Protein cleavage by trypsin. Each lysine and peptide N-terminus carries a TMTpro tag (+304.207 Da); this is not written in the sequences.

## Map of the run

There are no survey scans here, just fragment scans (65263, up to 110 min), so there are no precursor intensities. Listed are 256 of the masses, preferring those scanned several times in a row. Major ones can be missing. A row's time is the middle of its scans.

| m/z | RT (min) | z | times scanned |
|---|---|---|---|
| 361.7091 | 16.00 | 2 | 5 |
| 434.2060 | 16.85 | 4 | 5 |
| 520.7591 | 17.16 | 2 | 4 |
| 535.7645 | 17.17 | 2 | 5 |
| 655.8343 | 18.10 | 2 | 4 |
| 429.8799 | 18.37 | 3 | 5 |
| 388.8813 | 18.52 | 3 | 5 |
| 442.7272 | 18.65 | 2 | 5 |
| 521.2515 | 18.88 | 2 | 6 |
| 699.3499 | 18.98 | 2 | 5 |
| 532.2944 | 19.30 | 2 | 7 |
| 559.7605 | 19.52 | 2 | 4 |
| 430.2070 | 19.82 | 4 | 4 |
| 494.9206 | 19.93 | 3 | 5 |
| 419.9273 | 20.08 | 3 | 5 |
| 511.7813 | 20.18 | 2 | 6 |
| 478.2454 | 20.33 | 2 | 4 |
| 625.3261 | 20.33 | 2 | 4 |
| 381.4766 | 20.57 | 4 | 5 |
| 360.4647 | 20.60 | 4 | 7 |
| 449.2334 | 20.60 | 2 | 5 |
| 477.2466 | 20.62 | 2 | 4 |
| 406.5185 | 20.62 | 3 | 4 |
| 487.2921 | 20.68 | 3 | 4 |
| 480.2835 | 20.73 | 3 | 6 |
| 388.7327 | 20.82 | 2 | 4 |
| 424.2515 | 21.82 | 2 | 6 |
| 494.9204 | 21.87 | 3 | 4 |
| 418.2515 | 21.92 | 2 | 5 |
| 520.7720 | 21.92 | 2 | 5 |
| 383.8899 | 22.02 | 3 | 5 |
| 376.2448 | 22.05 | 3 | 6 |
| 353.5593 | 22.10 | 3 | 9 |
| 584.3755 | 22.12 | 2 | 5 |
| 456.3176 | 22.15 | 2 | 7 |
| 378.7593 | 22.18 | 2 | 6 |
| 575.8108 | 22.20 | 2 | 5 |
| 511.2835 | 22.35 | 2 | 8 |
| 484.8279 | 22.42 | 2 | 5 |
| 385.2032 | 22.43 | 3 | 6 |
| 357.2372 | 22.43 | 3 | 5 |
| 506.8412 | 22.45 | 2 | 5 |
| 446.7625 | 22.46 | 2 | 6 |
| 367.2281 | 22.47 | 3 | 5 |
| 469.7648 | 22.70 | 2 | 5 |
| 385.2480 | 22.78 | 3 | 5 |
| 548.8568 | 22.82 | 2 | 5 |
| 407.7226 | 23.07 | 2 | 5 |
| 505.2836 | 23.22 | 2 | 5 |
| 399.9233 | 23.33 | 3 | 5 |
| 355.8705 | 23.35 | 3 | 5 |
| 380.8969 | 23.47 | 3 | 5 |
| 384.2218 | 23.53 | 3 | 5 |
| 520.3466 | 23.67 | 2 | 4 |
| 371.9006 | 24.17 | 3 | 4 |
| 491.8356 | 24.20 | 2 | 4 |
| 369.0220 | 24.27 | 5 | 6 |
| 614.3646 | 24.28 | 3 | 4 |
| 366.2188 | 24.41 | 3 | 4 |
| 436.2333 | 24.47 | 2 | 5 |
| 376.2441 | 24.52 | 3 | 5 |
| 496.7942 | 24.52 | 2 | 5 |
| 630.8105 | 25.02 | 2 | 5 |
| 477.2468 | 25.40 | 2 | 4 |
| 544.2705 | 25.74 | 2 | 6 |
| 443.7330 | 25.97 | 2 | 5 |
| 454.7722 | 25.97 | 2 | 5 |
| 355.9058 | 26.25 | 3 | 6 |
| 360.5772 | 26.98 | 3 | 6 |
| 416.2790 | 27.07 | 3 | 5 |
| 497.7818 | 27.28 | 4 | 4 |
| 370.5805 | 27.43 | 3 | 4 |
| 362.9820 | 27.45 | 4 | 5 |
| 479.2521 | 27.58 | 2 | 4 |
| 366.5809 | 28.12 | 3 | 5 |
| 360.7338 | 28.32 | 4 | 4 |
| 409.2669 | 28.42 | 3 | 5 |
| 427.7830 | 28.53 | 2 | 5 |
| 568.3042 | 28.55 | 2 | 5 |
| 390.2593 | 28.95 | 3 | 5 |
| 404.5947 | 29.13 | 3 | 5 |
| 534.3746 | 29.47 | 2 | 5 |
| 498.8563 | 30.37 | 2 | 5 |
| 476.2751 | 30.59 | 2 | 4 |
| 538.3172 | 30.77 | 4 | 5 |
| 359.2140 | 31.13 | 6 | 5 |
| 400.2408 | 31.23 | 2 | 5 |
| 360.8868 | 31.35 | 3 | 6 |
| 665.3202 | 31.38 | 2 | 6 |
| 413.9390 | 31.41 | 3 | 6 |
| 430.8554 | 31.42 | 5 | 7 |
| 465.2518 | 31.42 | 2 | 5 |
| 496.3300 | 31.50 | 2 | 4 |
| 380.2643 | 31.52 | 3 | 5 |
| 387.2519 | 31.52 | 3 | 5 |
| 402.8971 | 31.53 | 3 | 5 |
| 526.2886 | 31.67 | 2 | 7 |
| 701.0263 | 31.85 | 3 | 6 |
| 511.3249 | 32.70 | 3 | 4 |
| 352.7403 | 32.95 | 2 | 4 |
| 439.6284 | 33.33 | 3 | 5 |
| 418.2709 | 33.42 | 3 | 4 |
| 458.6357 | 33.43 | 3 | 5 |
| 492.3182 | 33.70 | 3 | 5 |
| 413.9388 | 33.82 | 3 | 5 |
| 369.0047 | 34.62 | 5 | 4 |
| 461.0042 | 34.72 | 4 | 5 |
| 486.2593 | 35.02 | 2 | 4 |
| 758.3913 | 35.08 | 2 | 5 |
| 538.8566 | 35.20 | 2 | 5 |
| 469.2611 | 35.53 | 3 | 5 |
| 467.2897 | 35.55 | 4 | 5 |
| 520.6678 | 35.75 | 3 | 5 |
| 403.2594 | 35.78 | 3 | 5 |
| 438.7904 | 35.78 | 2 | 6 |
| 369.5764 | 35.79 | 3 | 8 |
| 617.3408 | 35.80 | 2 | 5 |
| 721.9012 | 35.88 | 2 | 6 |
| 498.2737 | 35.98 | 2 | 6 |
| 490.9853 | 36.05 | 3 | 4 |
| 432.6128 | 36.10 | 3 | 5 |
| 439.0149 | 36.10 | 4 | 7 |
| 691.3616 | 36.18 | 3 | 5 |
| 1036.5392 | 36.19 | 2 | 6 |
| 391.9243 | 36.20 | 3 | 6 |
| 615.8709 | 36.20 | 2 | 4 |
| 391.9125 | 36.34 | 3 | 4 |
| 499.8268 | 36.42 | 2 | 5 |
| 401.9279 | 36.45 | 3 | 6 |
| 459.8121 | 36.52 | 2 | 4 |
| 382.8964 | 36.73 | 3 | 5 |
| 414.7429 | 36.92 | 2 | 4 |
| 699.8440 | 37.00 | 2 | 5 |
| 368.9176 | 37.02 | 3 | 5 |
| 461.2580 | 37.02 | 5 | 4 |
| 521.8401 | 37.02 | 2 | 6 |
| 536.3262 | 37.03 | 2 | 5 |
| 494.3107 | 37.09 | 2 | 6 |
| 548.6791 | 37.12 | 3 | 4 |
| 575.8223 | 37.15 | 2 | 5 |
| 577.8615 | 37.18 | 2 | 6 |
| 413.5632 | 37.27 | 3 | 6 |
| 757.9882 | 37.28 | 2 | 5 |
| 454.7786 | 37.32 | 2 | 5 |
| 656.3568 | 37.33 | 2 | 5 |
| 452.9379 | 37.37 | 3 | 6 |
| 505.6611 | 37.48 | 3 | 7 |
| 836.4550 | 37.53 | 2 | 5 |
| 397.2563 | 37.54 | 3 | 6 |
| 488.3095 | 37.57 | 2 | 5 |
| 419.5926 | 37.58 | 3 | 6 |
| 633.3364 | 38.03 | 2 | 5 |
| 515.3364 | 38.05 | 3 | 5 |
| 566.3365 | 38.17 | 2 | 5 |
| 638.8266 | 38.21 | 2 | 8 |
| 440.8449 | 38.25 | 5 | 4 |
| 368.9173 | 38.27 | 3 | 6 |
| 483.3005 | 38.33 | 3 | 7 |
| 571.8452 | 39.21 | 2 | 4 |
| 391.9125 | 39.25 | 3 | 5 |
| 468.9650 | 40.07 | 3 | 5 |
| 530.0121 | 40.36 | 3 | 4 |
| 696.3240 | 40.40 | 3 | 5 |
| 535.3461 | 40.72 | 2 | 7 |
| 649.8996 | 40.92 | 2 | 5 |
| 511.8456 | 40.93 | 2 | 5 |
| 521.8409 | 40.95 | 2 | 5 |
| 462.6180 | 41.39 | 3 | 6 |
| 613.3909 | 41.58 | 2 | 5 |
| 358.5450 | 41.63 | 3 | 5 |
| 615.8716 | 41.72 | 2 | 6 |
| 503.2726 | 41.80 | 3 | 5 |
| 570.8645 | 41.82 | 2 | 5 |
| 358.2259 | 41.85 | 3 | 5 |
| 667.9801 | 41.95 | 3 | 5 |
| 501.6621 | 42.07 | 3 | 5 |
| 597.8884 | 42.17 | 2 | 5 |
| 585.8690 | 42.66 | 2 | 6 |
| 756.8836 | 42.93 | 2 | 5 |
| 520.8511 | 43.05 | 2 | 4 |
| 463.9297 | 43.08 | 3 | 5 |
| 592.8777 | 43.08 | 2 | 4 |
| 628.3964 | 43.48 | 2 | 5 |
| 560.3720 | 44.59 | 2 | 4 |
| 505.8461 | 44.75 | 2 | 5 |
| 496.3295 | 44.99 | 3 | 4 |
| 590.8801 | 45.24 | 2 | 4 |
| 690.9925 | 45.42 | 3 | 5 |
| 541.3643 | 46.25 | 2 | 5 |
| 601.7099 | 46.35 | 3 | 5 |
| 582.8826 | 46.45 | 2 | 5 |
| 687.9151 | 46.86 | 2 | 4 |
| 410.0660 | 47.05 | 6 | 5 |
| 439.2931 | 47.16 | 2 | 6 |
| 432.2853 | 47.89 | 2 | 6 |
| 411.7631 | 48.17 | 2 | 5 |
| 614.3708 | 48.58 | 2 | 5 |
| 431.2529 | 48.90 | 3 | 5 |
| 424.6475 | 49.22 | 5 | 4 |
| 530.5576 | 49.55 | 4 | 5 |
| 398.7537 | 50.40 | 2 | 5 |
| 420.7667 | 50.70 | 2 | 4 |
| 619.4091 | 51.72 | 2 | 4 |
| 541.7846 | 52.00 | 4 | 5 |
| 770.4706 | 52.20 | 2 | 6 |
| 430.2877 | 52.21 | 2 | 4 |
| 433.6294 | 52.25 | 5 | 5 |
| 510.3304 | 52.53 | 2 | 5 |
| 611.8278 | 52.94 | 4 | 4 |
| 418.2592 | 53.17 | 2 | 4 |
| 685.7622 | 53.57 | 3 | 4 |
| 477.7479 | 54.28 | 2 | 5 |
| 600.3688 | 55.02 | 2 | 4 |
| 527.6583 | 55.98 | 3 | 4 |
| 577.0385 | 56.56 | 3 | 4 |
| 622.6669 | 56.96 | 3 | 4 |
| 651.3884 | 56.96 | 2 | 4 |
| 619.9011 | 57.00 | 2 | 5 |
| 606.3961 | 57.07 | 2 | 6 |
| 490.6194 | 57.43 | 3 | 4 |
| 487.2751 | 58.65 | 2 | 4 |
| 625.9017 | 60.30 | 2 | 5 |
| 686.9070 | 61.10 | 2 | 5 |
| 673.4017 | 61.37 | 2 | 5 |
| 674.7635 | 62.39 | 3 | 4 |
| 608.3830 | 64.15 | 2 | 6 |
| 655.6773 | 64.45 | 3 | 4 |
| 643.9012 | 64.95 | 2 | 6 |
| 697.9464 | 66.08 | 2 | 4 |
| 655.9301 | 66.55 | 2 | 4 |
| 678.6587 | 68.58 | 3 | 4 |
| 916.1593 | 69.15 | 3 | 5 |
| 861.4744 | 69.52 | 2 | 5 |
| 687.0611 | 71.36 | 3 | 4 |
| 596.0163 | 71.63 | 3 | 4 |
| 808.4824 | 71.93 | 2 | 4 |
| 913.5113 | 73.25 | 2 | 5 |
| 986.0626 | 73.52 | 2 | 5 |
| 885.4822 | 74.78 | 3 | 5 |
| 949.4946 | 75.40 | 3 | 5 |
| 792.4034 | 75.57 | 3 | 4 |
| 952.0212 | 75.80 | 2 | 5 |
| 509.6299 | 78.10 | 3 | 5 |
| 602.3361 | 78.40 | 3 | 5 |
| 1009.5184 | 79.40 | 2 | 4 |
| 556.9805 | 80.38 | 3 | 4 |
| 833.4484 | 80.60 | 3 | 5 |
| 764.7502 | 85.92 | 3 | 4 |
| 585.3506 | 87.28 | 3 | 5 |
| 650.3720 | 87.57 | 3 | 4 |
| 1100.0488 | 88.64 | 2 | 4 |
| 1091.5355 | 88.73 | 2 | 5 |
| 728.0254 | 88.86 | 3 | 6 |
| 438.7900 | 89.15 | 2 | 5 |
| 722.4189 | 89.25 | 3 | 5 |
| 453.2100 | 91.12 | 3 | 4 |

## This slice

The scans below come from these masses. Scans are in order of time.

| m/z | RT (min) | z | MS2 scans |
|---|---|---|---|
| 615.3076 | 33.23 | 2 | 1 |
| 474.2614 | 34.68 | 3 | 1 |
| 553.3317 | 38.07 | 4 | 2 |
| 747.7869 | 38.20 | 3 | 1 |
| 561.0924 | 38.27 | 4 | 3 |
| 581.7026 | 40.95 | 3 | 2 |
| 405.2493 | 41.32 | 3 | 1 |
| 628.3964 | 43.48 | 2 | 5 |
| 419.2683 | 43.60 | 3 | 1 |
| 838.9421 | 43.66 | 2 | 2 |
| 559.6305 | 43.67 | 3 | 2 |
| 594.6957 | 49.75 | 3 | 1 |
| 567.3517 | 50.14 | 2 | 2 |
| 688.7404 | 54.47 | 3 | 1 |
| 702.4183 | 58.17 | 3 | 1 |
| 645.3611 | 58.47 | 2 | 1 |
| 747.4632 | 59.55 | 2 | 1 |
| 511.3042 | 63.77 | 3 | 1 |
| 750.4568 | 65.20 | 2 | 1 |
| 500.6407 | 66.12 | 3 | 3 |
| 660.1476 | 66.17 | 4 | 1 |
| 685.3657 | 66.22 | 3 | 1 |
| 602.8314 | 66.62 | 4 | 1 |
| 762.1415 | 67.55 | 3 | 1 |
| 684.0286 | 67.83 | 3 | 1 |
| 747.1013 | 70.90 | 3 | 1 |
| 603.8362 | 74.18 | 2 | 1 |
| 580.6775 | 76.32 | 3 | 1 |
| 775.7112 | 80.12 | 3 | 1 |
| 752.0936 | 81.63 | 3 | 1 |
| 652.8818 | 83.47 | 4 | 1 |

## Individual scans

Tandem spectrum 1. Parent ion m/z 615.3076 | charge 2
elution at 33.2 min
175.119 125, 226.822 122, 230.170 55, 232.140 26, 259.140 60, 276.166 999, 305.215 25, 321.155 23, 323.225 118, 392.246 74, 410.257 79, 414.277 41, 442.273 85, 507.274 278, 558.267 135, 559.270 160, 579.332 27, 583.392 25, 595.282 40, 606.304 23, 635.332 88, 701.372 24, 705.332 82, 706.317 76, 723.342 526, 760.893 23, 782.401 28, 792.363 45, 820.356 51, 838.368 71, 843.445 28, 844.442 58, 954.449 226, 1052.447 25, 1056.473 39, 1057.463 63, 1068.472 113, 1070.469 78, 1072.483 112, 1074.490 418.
ID: SN(deam)QFGDTR
Confidence: 0.99
Labelled peaks:
175.119	y1 +R
276.166	y2 +T
595.282	y5 +FGD
723.342	y6 +Q
838.368	y7 +N(deam)
392.246	b1 +S
507.274	b2 +N(deam)
635.332	b3 +Q
782.401	b4 +F
954.449	b6 +GD
259.140	y2-NH3
705.332	y6-H2O
706.317	y6-NH3
820.356	y7-H2O
606.304	prec-H2O++
305.215	intact tag

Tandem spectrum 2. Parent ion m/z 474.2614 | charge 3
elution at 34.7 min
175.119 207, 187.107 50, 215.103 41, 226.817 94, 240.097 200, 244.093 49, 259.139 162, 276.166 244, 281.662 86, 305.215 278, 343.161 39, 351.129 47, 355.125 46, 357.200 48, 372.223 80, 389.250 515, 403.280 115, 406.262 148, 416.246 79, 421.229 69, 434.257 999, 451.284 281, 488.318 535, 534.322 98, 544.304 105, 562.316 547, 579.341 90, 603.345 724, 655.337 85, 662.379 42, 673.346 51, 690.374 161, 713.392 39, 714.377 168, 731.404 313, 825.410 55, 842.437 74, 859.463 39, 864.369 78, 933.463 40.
ID: EQQQDVITR
Confidence: 0.99
Labelled peaks:
175.119	y1 +R
276.166	y2 +T
389.250	y3 +I
488.318	y4 +V
603.345	y5 +D
731.404	y6 +Q
859.463	y7 +Q
434.257	b1 +E
562.316	b2 +Q
690.374	b3 +Q
933.463	b5 +QD
259.139	y2-NH3
372.223	y3-NH3
713.392	y6-H2O
714.377	y6-NH3
357.200	y6-H2O++
842.437	y7-NH3
421.229	y7-H2O++
544.304	b2-H2O
673.346	b3-NH3
406.262	a1
534.322	a2
662.379	a3
187.107	DV-CO internal
215.103	DV internal
244.093	QD internal
343.161	QDV internal
305.215	intact tag

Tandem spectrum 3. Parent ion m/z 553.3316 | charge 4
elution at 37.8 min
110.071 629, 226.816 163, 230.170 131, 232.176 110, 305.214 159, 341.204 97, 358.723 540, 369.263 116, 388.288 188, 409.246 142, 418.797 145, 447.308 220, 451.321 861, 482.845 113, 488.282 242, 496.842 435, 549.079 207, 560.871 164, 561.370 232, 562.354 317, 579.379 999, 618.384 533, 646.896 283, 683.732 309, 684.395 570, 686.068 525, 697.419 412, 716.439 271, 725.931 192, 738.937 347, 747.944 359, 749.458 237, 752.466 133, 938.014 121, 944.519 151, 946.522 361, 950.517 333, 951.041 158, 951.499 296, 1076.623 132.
ID: KVGVQN(deam)GTTHQK
Confidence: 0.99
Labelled peaks:
451.321	y1 +K
579.379	y2 +Q
716.439	y3 +H
358.723	y3++
409.246	y4++ +T
488.282	y6++ +GT
369.263	b1++ +K
418.797	b2++ +V
447.308	b3++ +G
496.842	b4++ +V
560.871	b5++ +Q
618.384	b6++ +N(deam)
646.896	b7++ +G
697.419	b8++ +T
747.944	b9++ +T
561.370	y2-H2O
562.354	y2-NH3
738.937	b9-H2O++
549.079	prec-NH3++++
110.071	H immonium
305.214	intact tag

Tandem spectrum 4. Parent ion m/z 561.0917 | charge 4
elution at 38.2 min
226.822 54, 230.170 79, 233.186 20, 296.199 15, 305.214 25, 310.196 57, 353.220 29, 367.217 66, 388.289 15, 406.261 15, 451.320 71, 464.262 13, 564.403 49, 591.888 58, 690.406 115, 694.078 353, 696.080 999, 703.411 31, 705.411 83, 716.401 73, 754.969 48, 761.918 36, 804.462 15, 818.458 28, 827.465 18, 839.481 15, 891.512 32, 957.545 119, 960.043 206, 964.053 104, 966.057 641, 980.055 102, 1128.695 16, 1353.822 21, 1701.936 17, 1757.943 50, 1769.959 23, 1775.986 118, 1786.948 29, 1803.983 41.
ID: TGRNPQTGKEIK
Confidence: 0.90
Labelled peaks:
451.320	y1 +K
564.403	y2 +I
591.888	y5++ +GKE
754.969	y8++ +PQT
406.261	b1 +T
310.196	b3++ +GR
367.217	b4++ +N
839.481	b10++
716.401	b4-NH3
305.214	intact tag

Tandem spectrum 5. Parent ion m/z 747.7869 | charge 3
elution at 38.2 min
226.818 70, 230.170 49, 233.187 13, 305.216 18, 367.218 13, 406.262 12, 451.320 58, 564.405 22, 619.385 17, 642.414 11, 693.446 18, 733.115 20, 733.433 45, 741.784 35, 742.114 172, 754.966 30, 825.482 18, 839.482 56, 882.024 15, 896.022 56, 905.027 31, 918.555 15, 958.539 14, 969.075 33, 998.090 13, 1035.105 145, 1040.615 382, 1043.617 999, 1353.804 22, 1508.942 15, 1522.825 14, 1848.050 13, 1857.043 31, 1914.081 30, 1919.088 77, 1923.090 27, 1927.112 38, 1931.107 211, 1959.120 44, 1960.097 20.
Same neutral mass as scan 4, at another charge and at about the same time. Recurring here: scan 4's b1, b4++, b10++, y1, y2 and y8++.
ID: TGRNPQTGKEIK
Confidence: 0.99
Labelled peaks:
451.320	y1 +K
564.405	y2 +I
693.446	y3 +E
642.414	y6++ +TGK
1508.942	y8 +PQ
754.966	y8++
918.555	y11++ +GRN
406.262	b1 +T
619.385	b3 +GR
733.433	b4 +N
367.218	b4++
958.539	b6 +PQ
839.482	b10++
896.022	b11++ +I
741.784	prec-H2O+++
742.114	prec-NH3+++
305.216	intact tag

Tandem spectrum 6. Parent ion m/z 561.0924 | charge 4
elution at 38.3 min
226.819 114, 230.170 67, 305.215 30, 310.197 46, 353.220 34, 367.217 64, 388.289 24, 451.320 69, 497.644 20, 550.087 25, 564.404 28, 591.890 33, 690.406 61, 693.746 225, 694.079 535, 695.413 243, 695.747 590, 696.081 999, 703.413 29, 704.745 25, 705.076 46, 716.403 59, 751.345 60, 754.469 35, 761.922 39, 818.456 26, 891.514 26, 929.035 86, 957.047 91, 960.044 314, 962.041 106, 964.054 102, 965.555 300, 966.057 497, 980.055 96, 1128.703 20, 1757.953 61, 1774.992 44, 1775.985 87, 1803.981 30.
Same neutral mass as scan 5, at another charge and at about the same time. The peaks in common include that scan's b4++, y1 and y2.
ID: TGRNPQTGKEIK
Confidence: 0.90
Labelled peaks:
451.320	y1 +K
564.404	y2 +I
591.890	y5++ +GKE
310.197	b3++ +TGR
367.217	b4++ +N
716.403	b4-NH3
305.215	intact tag

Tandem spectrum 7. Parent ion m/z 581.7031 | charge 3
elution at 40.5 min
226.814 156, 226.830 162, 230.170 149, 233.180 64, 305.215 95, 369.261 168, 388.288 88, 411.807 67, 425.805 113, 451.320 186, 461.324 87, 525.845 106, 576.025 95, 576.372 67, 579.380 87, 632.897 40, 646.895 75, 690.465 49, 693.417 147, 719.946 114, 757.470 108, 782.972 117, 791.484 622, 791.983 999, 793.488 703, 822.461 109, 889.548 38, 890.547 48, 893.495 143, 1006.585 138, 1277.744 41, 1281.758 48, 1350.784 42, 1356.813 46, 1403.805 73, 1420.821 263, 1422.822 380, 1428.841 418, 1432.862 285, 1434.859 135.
ID: KIAENQK
Confidence: 0.99
Labelled peaks:
451.320	y1 +K
579.380	y2 +Q
693.417	y3 +N
822.461	y4 +E
893.495	y5 +A
1006.585	y6 +I
369.261	b1++ +K
425.805	b2++ +I
461.324	b3++ +A
525.845	b4++ +E
646.895	b6++ +NQ
576.025	prec-NH3+++
305.215	intact tag

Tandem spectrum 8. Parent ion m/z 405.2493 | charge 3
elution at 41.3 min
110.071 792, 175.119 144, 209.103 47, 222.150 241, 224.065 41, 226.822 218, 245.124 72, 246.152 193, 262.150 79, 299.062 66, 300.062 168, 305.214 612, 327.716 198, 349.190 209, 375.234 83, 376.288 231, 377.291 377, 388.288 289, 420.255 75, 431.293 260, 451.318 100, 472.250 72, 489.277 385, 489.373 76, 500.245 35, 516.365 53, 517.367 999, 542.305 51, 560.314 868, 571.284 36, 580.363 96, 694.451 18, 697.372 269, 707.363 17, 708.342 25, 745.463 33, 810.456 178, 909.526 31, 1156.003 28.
ID: VLHANISR
Confidence: 0.99
Labelled peaks:
175.119	y1 +R
262.150	y2 +S
375.234	y3 +I
489.277	y4 +N
560.314	y5 +A
697.372	y6 +H
349.190	y6++
810.456	y7 +L
517.367	b2 +VL
327.716	b3++ +H
420.255	b5++ +AN
245.124	y2-NH3
472.250	y4-NH3
542.305	y5-H2O
376.288	a1
489.373	a2
209.103	HA internal
110.071	H immonium
305.214	intact tag

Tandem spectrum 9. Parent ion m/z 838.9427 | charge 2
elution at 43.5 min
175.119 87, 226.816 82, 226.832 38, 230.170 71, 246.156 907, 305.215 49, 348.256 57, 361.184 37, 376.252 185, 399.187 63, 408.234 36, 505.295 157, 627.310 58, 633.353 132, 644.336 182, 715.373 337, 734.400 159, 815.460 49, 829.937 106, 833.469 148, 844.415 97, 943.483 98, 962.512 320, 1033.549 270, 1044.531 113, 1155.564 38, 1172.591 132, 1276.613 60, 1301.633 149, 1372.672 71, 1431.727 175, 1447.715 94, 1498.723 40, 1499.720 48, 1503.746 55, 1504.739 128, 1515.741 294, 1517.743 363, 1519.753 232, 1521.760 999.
ID: AEQTVEAPSVDAR
Confidence: 0.99
Labelled peaks:
175.119	y1 +R
246.156	y2 +A
361.184	y3 +D
644.336	y6 +PSV
715.373	y7 +A
844.415	y8 +E
943.483	y9 +V
1044.531	y10 +T
1172.591	y11 +Q
1301.633	y12 +E
376.252	b1 +A
505.295	b2 +E
633.353	b3 +Q
734.400	b4 +T
833.469	b5 +V
962.512	b6 +E
1033.549	b7 +A
1431.727	b11
627.310	y6-NH3
1155.564	y11-NH3
815.460	b5-H2O
348.256	a1
829.937	prec-H2O++
399.187	PSVD internal
305.215	intact tag

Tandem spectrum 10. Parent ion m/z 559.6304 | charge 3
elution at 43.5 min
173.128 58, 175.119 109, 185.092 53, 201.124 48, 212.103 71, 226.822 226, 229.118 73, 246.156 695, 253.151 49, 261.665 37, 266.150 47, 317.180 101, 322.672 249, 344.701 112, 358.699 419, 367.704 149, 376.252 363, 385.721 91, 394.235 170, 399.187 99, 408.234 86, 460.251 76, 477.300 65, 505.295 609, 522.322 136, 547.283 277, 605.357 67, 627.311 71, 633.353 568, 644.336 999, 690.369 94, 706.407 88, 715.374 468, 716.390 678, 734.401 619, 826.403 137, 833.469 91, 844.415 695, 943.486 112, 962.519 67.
The same neutral mass as scan 9, at another charge and at about the same time. The peaks in common include scan 9's b5, b6, y1, y2, y6, y7, y8 and y9.
ID: AEQTVEAPSVDAR
Confidence: 0.99
Labelled peaks:
175.119	y1 +R
246.156	y2 +A
460.251	y4 +VD
547.283	y5 +S
644.336	y6 +P
322.672	y6++
715.374	y7 +A
844.415	y8 +E
943.486	y9 +V
376.252	b1 +A
505.295	b2 +E
633.353	b3 +Q
734.401	b4 +T
833.469	b5 +V
962.519	b6 +E
627.311	y6-NH3
826.403	y8-H2O
716.390	b4-H2O
477.300	a2
605.357	a3
706.407	a4
173.128	TV-CO internal
185.092	PS internal
201.124	TV internal
229.118	VE internal
399.187	PSVD internal

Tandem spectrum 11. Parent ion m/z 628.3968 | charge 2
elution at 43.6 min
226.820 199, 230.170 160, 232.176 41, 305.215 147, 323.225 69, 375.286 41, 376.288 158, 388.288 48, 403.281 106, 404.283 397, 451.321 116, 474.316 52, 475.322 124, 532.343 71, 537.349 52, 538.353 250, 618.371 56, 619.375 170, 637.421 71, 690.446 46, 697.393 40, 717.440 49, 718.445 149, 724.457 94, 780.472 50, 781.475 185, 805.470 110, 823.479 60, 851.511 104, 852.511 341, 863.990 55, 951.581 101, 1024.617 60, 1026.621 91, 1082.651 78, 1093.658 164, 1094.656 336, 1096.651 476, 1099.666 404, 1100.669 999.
ID: VAGSVSK
Confidence: 0.99
Labelled peaks:
451.321	y1 +K
538.353	y2 +S
637.421	y3 +V
724.457	y4 +S
781.475	y5 +G
852.511	y6 +A
404.283	b1 +V
475.322	b2 +A
532.343	b3 +G
619.375	b4 +S
718.445	b5 +V
805.470	b6 +S
376.288	a1
690.446	a5
305.215	intact tag

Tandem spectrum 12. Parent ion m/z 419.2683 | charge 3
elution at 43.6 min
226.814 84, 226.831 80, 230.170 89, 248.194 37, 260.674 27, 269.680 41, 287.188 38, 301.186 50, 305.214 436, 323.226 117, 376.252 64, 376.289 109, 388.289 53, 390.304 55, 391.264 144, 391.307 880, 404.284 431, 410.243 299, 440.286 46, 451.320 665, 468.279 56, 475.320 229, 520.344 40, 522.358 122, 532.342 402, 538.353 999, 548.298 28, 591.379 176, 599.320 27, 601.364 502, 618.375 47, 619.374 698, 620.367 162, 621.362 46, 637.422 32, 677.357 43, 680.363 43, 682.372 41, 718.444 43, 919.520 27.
The same neutral mass as scan 11, in a different charge state and at about the same time. The peaks in common include scan 11's b1, b2, b3, b4, b5, y1, y2 and y3.
ID: VAGSVSK
Confidence: 0.99
Labelled peaks:
451.320	y1 +K
538.353	y2 +S
269.680	y2++
637.422	y3 +V
404.284	b1 +V
475.320	b2 +A
532.342	b3 +G
619.374	b4 +S
718.444	b5 +V
520.344	y2-H2O
260.674	y2-H2O++
601.364	b4-H2O
376.289	a1
591.379	a4
305.214	intact tag

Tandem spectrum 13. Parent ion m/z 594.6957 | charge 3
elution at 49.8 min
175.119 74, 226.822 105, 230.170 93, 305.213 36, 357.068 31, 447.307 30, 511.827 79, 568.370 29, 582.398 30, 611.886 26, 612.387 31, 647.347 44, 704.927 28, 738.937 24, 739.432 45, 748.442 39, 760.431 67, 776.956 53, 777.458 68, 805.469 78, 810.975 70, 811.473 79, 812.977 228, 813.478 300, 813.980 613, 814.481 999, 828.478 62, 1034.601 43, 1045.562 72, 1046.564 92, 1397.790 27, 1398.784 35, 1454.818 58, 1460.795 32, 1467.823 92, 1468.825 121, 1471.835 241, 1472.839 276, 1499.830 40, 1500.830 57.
ID: KGVELSQGSLR
Confidence: 0.90
Labelled peaks:
175.119	y1 +R
647.347	y6
760.431	y7 +L
1045.562	y10 +GVE
447.307	b3++ +KGV
511.827	b4++ +E
568.370	b5++ +L
611.886	b6++ +S
738.937	b9-H2O++
739.432	b9-NH3++
305.213	intact tag
612.387	b6++ isotope
1046.564	y10 isotope

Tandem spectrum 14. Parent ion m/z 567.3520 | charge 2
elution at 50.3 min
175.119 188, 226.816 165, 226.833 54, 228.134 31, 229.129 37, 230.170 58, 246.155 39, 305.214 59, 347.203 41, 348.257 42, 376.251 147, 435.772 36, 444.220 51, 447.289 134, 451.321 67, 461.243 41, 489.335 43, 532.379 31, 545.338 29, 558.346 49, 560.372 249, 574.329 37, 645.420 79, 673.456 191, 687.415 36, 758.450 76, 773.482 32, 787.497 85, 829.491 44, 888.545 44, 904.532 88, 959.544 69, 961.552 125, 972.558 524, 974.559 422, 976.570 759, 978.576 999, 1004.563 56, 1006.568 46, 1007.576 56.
ID: AAILNTAR
Confidence: 0.99
Labelled peaks:
175.119	y1 +R
246.155	y2 +A
347.203	y3 +T
461.243	y4 +N
574.329	y5 +L
687.415	y6 +I
758.450	y7 +A
376.251	b1 +A
447.289	b2 +A
560.372	b3 +I
673.456	b4 +L
787.497	b5 +N
888.545	b6 +T
229.129	y2-NH3
444.220	y4-NH3
348.257	a1
532.379	a3
558.346	prec-H2O++
305.214	intact tag

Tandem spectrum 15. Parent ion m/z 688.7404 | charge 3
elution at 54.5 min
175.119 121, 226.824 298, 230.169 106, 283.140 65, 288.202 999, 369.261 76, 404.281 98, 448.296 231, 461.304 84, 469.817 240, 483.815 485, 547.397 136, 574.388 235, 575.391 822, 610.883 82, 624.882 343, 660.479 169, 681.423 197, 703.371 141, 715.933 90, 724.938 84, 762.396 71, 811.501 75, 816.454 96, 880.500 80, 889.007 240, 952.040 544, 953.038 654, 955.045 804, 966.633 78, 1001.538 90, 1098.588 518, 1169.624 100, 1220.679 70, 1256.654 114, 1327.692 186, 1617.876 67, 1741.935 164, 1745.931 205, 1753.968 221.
ID: KASAPGQISVNDLR
Confidence: 0.99
Labelled peaks:
175.119	y1 +R
288.202	y2 +L
703.371	y6
816.454	y7 +I
1001.538	y9 +GQ
1098.588	y10 +P
1169.624	y11 +A
1256.654	y12 +S
1327.692	y13 +A
369.261	b1++ +K
448.296	b3++ +AS
483.815	b4++ +A
624.882	b7++ +PGQ
681.423	b8++ +I
724.938	b9++ +S
889.007	b12++ +VND
715.933	b9-H2O++
880.500	b12-NH3++
283.140	PGQ internal

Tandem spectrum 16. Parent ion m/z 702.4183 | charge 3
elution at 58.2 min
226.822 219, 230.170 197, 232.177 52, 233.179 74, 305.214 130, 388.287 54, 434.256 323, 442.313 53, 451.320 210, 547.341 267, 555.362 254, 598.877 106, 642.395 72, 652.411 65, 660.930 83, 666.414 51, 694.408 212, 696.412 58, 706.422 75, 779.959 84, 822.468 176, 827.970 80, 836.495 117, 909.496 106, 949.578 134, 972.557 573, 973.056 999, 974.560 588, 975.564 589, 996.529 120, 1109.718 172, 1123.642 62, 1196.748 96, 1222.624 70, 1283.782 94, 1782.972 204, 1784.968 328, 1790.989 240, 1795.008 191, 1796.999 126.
ID: ELFQSSPEKK
Confidence: 0.99
Labelled peaks:
451.320	y1 +K
442.313	y2++ +K
1109.718	y4 +PE
555.362	y4++
1196.748	y5 +S
598.877	y5++
1283.782	y6 +S
642.395	y6++
706.422	y7++ +Q
779.959	y8++ +F
836.495	y9++ +L
434.256	b1 +E
547.341	b2 +L
694.408	b3 +F
822.468	b4 +Q
909.496	b5 +S
996.529	b6 +S
1222.624	b8 +PE
827.970	b9++ +K
666.414	a3
696.412	prec-H2O+++
305.214	intact tag

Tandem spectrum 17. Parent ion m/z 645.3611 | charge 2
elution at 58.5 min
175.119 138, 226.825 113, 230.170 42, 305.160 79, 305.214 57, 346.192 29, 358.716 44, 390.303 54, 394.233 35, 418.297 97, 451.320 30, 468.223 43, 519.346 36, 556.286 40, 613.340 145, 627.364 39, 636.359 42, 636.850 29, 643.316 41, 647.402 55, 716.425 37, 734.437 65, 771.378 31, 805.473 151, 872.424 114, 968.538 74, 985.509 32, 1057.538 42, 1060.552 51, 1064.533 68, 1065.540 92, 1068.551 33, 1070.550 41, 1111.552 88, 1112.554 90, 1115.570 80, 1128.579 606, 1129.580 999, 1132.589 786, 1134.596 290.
ID: LTQSAYFR
Confidence: 0.99
Labelled peaks:
175.119	y1 +R
556.286	y4 +AYF
643.316	y5 +S
771.378	y6 +Q
872.424	y7 +T
418.297	b1 +L
519.346	b2 +T
647.402	b3 +Q
734.437	b4 +S
805.473	b5 +A
968.538	b6 +Y
305.160	y2-NH3
468.223	y3-NH3
716.425	b4-H2O
390.303	a1
636.359	prec-H2O++
636.850	prec-NH3++
305.214	intact tag

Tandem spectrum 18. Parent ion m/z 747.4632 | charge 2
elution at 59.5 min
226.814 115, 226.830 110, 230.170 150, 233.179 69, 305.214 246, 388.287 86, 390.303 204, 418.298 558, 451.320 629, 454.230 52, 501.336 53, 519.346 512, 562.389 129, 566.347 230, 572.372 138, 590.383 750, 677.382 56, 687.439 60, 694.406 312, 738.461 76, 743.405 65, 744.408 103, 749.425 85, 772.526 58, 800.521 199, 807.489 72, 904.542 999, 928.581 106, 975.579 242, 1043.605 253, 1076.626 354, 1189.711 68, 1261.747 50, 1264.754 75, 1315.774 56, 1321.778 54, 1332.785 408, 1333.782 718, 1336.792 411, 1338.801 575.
ID: LTAPIQDK
Confidence: 0.99
Labelled peaks:
451.320	y1 +K
566.347	y2 +D
694.406	y3 +Q
807.489	y4 +I
904.542	y5 +P
975.579	y6 +A
1076.626	y7 +T
418.298	b1 +L
519.346	b2 +T
590.383	b3 +A
687.439	b4 +P
800.521	b5 +I
928.581	b6 +Q
1043.605	b7 +D
677.382	y3-NH3
501.336	b2-H2O
572.372	b3-H2O
390.303	a1
562.389	a3
772.526	a5
738.461	prec-H2O++
454.230	PIQD internal
305.214	intact tag

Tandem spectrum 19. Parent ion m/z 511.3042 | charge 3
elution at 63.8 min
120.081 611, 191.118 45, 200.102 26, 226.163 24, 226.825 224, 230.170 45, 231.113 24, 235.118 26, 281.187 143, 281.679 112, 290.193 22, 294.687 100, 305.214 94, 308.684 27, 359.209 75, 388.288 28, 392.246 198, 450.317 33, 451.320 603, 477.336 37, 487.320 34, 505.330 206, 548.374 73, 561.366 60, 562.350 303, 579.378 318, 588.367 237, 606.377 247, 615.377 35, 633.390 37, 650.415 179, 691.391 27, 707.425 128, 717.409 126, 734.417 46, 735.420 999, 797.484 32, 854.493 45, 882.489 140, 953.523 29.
ID: SLTEFAQK
Confidence: 0.99
Labelled peaks:
451.320	y1 +K
226.163	y1++
579.378	y2 +Q
290.193	y2++
650.415	y3 +A
797.484	y4 +F
392.246	b1 +S
505.330	b2 +L
606.377	b3 +T
735.420	b4 +E
882.489	b5 +F
953.523	b6 +A
561.366	y2-H2O
562.350	y2-NH3
281.679	y2-NH3++
633.390	y3-NH3
487.320	b2-H2O
588.367	b3-H2O
717.409	b4-H2O
477.336	a2
707.425	a4
854.493	a5
200.102	AQ internal
120.081	F immonium
305.214	intact tag

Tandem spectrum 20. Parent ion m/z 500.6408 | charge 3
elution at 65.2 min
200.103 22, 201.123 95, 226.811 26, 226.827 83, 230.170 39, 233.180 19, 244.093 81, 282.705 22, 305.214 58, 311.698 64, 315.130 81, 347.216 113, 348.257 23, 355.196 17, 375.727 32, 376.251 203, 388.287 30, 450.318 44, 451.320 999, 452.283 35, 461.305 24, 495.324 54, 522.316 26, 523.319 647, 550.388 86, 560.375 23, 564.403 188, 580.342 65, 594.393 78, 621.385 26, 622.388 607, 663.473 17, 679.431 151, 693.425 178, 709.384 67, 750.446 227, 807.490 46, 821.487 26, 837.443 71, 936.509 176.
ID: AFVAGADIK
Confidence: 0.99
Labelled peaks:
451.320	y1 +K
564.403	y2 +I
282.705	y2++
679.431	y3 +D
807.490	y5 +GA
376.251	b1 +A
523.319	b2 +F
622.388	b3 +V
693.425	b4 +A
750.446	b5 +G
821.487	b6 +A
936.509	b7 +D
348.257	a1
495.324	a2
594.393	a3
200.103	AGA internal
244.093	GAD internal
315.130	AGAD internal
305.214	intact tag

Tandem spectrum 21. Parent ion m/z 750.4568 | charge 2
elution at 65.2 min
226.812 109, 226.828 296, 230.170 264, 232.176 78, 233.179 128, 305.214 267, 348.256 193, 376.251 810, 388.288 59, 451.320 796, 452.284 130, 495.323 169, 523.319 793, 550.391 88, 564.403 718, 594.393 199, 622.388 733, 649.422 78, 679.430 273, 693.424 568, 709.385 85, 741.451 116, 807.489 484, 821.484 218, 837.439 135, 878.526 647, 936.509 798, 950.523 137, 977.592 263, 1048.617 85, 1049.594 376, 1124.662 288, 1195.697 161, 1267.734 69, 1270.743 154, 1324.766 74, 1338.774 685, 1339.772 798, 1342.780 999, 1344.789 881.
The same neutral mass as scan 20, at another charge and at about the same time. The peaks in common include scan 20's b3, b4, b6, b7, y1, y2, y3 and y5.
ID: AFVAGADIK
Confidence: 0.99
Labelled peaks:
451.320	y1 +K
564.403	y2 +I
679.430	y3 +D
807.489	y5 +GA
878.526	y6 +A
977.592	y7 +V
1124.662	y8 +F
376.251	b1 +A
523.319	b2 +F
622.388	b3 +V
693.424	b4 +A
821.484	b6 +GA
936.509	b7 +D
1049.594	b8 +I
348.256	a1
495.323	a2
594.393	a3
741.451	prec-H2O++
305.214	intact tag

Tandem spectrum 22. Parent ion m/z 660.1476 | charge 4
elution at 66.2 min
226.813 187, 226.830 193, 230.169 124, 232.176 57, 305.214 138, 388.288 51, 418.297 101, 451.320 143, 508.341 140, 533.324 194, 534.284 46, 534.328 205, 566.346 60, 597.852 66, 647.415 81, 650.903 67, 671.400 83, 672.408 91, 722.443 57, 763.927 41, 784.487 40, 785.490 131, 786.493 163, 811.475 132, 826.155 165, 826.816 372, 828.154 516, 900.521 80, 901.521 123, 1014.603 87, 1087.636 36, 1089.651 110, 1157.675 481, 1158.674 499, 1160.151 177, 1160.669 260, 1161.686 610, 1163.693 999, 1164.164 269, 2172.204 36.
ID: GGDIKDFANLKDK
Confidence: 0.90
Labelled peaks:
451.320	y1 +K
566.346	y2 +D
722.443	y7++
534.284	b3 +GGD
597.852	b6++ +IKD
763.927	b9++ +FAN
305.214	intact tag

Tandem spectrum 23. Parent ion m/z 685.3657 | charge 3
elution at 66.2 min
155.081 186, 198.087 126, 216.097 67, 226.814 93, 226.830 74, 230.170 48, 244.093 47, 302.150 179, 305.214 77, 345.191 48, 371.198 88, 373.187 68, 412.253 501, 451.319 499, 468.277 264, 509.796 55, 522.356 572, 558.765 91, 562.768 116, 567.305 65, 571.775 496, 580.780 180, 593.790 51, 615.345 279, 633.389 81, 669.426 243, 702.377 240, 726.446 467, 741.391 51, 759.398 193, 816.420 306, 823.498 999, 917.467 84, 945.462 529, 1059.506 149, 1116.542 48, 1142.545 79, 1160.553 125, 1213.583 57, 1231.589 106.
ID: YFSGGENTAPGFAK
Confidence: 0.99
Labelled peaks:
451.319	y1 +K
522.356	y2 +A
669.426	y3 +F
726.446	y4 +G
823.498	y5 +P
412.253	y5++
468.277	b1 +Y
615.345	b2 +F
702.377	b3 +S
759.398	b4 +G
816.420	b5 +G
945.462	b6 +E
1059.506	b7 +N
1160.553	b8 +T
1231.589	b9 +A
741.391	b4-H2O
1142.545	b8-H2O
1213.583	b9-H2O
917.467	a6
155.081	PG internal
198.087	NT-H2O internal
216.097	NT internal
244.093	EN internal
302.150	PGF internal
373.187	APGF internal
305.214	intact tag

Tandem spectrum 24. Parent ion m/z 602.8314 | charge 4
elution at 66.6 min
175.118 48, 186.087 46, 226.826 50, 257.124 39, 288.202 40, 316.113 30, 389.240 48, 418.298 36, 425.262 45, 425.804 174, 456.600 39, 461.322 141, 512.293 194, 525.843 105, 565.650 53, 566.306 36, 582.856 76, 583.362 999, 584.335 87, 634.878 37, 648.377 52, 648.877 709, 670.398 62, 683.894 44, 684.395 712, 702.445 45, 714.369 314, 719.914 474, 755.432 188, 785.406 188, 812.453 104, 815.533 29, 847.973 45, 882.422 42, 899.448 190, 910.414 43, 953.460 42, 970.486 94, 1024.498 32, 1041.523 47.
ID: LKAEDMAAANAMASHLR
Confidence: 0.99
Labelled peaks:
175.118	y1 +R
288.202	y2 +L
425.262	y3 +H
512.293	y4 +S
714.369	y6 +MA
785.406	y7 +A
899.448	y8 +N
970.486	y9 +A
1041.523	y10 +A
418.298	b1 +L
425.804	b2++ +K
461.322	b3++ +A
525.843	b4++ +E
583.362	b5++ +D
648.877	b6++ +M
684.395	b7++ +A
719.914	b8++ +A
755.432	b9++ +A
812.453	b10++ +N
847.973	b11++ +A
566.306	y5-NH3
882.422	y8-NH3
953.460	y9-NH3
1024.498	y10-NH3
186.087	AN internal
257.124	AAN internal
316.113	AED internal

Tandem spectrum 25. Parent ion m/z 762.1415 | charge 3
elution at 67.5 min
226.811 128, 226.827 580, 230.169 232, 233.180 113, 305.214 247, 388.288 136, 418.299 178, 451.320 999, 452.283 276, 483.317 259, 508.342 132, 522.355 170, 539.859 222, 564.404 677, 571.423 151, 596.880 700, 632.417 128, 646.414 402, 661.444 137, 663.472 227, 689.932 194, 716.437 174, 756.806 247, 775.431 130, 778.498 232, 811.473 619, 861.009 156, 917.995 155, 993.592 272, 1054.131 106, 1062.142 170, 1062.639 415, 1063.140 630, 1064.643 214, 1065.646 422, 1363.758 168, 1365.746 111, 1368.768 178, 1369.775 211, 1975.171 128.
ID: KVELNVSQDVIK
Confidence: 0.99
Labelled peaks:
451.320	y1 +K
564.404	y2 +I
663.472	y3 +V
778.498	y4 +D
993.592	y6 +SQ
483.317	b3++ +KVE
539.859	b4++ +L
596.880	b5++ +N
646.414	b6++ +V
689.932	b7++ +S
811.473	b9++ +QD
861.009	b10++ +V
305.214	intact tag

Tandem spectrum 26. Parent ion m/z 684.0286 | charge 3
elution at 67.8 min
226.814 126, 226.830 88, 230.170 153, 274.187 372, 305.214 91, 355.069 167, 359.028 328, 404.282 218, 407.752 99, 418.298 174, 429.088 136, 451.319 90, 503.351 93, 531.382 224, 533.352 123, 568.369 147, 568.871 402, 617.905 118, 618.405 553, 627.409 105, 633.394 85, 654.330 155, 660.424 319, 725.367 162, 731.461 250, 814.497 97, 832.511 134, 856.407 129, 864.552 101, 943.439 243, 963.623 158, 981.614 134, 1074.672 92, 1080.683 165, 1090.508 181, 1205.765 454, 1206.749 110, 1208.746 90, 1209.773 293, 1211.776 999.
ID: LIEATQFSMAHQDVR
Confidence: 0.99
Labelled peaks:
274.187	y2 +VR
654.330	y5 +HQD
725.367	y6 +A
856.407	y7 +M
943.439	y8 +S
1090.508	y9 +F
418.298	b1 +L
531.382	b2 +I
660.424	b3 +E
731.461	b4 +A
832.511	b5 +T
814.497	b5-H2O
305.214	intact tag

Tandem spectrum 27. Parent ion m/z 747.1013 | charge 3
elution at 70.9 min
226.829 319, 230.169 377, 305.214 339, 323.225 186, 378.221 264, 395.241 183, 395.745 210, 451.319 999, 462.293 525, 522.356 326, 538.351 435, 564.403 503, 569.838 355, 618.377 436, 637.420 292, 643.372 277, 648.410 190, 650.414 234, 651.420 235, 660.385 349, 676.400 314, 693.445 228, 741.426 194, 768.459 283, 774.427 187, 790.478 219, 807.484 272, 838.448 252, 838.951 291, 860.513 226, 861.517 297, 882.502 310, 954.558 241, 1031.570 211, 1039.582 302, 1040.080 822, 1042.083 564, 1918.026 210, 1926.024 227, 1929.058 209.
ID: AKDQSFFNELK
Confidence: 0.99
Labelled peaks:
451.319	y1 +K
564.403	y2 +L
693.445	y3 +E
807.484	y4 +N
954.558	y5 +F
462.293	b3++ +AKD
569.838	b5++ +QS
643.372	b6++ +F
838.448	b9++ +FNE
395.241	y4-H2O++
741.426	prec-NH3+++
305.214	intact tag
838.951	b9++ isotope

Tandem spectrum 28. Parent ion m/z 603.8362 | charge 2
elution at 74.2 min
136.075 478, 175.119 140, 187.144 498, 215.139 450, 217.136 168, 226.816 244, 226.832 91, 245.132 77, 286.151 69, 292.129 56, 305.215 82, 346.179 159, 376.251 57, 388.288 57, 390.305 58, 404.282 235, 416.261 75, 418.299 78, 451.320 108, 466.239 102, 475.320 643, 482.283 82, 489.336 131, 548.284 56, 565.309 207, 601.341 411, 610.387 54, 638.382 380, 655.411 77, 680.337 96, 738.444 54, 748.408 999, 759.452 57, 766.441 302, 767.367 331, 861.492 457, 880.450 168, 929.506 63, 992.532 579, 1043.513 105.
ID: unknown
Several fragments fit a peptide of similar m/z: VAYQYLSDVYQR (3+), giving y1 175.119, y3 466.239, b2 475.320, y4 565.309, b3 638.382, y5 680.337, b4 766.441, y6 767.367, y7 880.450, b5 929.506, y8 1043.513

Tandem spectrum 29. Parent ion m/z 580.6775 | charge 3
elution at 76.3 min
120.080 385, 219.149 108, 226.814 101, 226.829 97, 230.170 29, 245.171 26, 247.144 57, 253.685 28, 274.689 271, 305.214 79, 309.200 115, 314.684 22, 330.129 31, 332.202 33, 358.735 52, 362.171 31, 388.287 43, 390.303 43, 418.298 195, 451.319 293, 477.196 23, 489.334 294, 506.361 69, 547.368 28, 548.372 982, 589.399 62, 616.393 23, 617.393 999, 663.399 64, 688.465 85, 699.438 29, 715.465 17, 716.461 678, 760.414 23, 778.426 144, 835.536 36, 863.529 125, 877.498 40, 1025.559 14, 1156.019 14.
ID: LAQVFVDDPK
Confidence: 0.99
Labelled peaks:
451.319	y1 +K
548.372	y2 +P
274.689	y2++
663.399	y3 +D
332.202	y3++
778.426	y4 +D
877.498	y5 +V
418.298	b1 +L
489.334	b2 +A
617.393	b3 +Q
716.461	b4 +V
863.529	b5 +F
760.414	y4-H2O
699.438	b4-NH3
390.303	a1
589.399	a3
688.465	a4
835.536	a5
219.149	VF-CO internal
247.144	VF internal
330.129	VDD internal
362.171	FVD internal
477.196	FVDD internal
120.080	F immonium
305.214	intact tag

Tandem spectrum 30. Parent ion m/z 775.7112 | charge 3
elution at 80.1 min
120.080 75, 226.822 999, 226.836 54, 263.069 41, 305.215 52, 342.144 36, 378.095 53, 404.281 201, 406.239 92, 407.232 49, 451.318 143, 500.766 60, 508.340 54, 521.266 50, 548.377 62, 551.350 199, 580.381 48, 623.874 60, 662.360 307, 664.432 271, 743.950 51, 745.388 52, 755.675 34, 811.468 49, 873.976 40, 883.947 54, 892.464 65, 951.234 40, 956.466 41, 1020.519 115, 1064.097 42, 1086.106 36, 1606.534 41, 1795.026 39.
ID: VFIM(ox)DDAEQFM(ox)PNYLR
Confidence: 0.90
Labelled peaks:
662.360	y5
956.466	y7 +FM(ox)
404.281	b1 +V
551.350	b2 +F
664.432	b3 +I
811.468	b4 +M(ox)
892.464	y7-CH4SO
1020.519	y8-CH4SO
378.095	M(ox)DD internal
120.080	F immonium
305.215	intact tag

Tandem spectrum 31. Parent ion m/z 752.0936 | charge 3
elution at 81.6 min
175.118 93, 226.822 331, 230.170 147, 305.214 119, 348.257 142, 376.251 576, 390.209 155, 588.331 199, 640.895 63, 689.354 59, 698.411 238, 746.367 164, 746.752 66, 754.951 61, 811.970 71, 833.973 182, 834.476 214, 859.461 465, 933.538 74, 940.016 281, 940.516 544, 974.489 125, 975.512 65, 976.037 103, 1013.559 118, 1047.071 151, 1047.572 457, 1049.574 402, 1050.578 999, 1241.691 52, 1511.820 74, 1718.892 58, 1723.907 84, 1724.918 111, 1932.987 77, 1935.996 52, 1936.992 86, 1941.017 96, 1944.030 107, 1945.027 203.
ID: APDFLKDIGGLETNR
Confidence: 0.99
Labelled peaks:
175.118	y1 +R
390.209	y3 +TN
689.354	y6 +GLE
859.461	y8 +IG
974.489	y9 +D
833.973	y12++ +FLK
940.016	y14++ +PD
376.251	b1 +A
588.331	b3 +PD
640.895	b6++ +FLK
698.411	b7++ +D
754.951	b8++ +I
811.970	b10++ +GG
348.257	a1
305.214	intact tag
834.476	y12++ isotope
940.516	y14++ isotope

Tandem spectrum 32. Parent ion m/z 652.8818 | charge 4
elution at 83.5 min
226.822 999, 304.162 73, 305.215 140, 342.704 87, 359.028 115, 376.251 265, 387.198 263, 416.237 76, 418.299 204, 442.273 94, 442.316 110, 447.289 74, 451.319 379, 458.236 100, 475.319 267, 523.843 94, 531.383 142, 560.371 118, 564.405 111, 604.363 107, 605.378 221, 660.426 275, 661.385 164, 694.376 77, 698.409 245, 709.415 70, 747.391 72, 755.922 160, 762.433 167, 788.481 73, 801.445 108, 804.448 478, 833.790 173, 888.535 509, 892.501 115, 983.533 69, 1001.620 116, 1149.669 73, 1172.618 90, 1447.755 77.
ID: ILELDIPDGEYYKK
Confidence: 0.99
Labelled peaks:
451.319	y1 +K
442.316	y2++ +K
523.843	y3++ +Y
605.378	y4++ +Y
698.409	y6++ +GE
755.922	y7++ +D
804.448	y8++ +P
418.299	b1 +I
531.383	b2 +L
660.426	b3 +E
888.535	b5 +LD
1001.620	b6 +I
661.385	y5-NH3++
305.215	intact tag

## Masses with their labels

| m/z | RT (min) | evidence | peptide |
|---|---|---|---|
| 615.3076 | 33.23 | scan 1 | SN(deam)QFGDTR |
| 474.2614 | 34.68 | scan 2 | EQQQDVITR |
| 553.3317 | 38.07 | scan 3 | KVGVQN(deam)GTTHQK |
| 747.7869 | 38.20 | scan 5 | TGRNPQTGKEIK |
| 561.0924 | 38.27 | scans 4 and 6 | TGRNPQTGKEIK |
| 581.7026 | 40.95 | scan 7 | KIAENQK |
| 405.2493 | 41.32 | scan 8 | VLHANISR |
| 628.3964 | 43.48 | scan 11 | VAGSVSK |
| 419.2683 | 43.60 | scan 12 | VAGSVSK |
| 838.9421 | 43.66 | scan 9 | AEQTVEAPSVDAR |
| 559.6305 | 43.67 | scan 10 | AEQTVEAPSVDAR |
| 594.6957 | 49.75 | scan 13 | KGVELSQGSLR |
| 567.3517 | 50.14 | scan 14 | AAILNTAR |
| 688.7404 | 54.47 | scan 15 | KASAPGQISVNDLR |
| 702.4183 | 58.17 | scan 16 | ELFQSSPEKK |
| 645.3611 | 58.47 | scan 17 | LTQSAYFR |
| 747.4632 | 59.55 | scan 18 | LTAPIQDK |
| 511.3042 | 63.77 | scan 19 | SLTEFAQK |
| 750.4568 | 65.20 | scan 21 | AFVAGADIK |
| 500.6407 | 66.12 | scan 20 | AFVAGADIK |
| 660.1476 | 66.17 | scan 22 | GGDIKDFANLKDK |
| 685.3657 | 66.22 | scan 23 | YFSGGENTAPGFAK |
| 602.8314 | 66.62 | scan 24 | LKAEDMAAANAMASHLR |
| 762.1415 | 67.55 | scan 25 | KVELNVSQDVIK |
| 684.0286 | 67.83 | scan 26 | LIEATQFSMAHQDVR |
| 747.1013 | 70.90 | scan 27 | AKDQSFFNELK |
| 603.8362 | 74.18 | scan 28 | unassigned |
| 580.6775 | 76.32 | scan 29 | LAQVFVDDPK |
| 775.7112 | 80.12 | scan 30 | VFIM(ox)DDAEQFM(ox)PNYLR |
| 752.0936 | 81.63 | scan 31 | APDFLKDIGGLETNR |
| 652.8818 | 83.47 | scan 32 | ILELDIPDGEYYKK |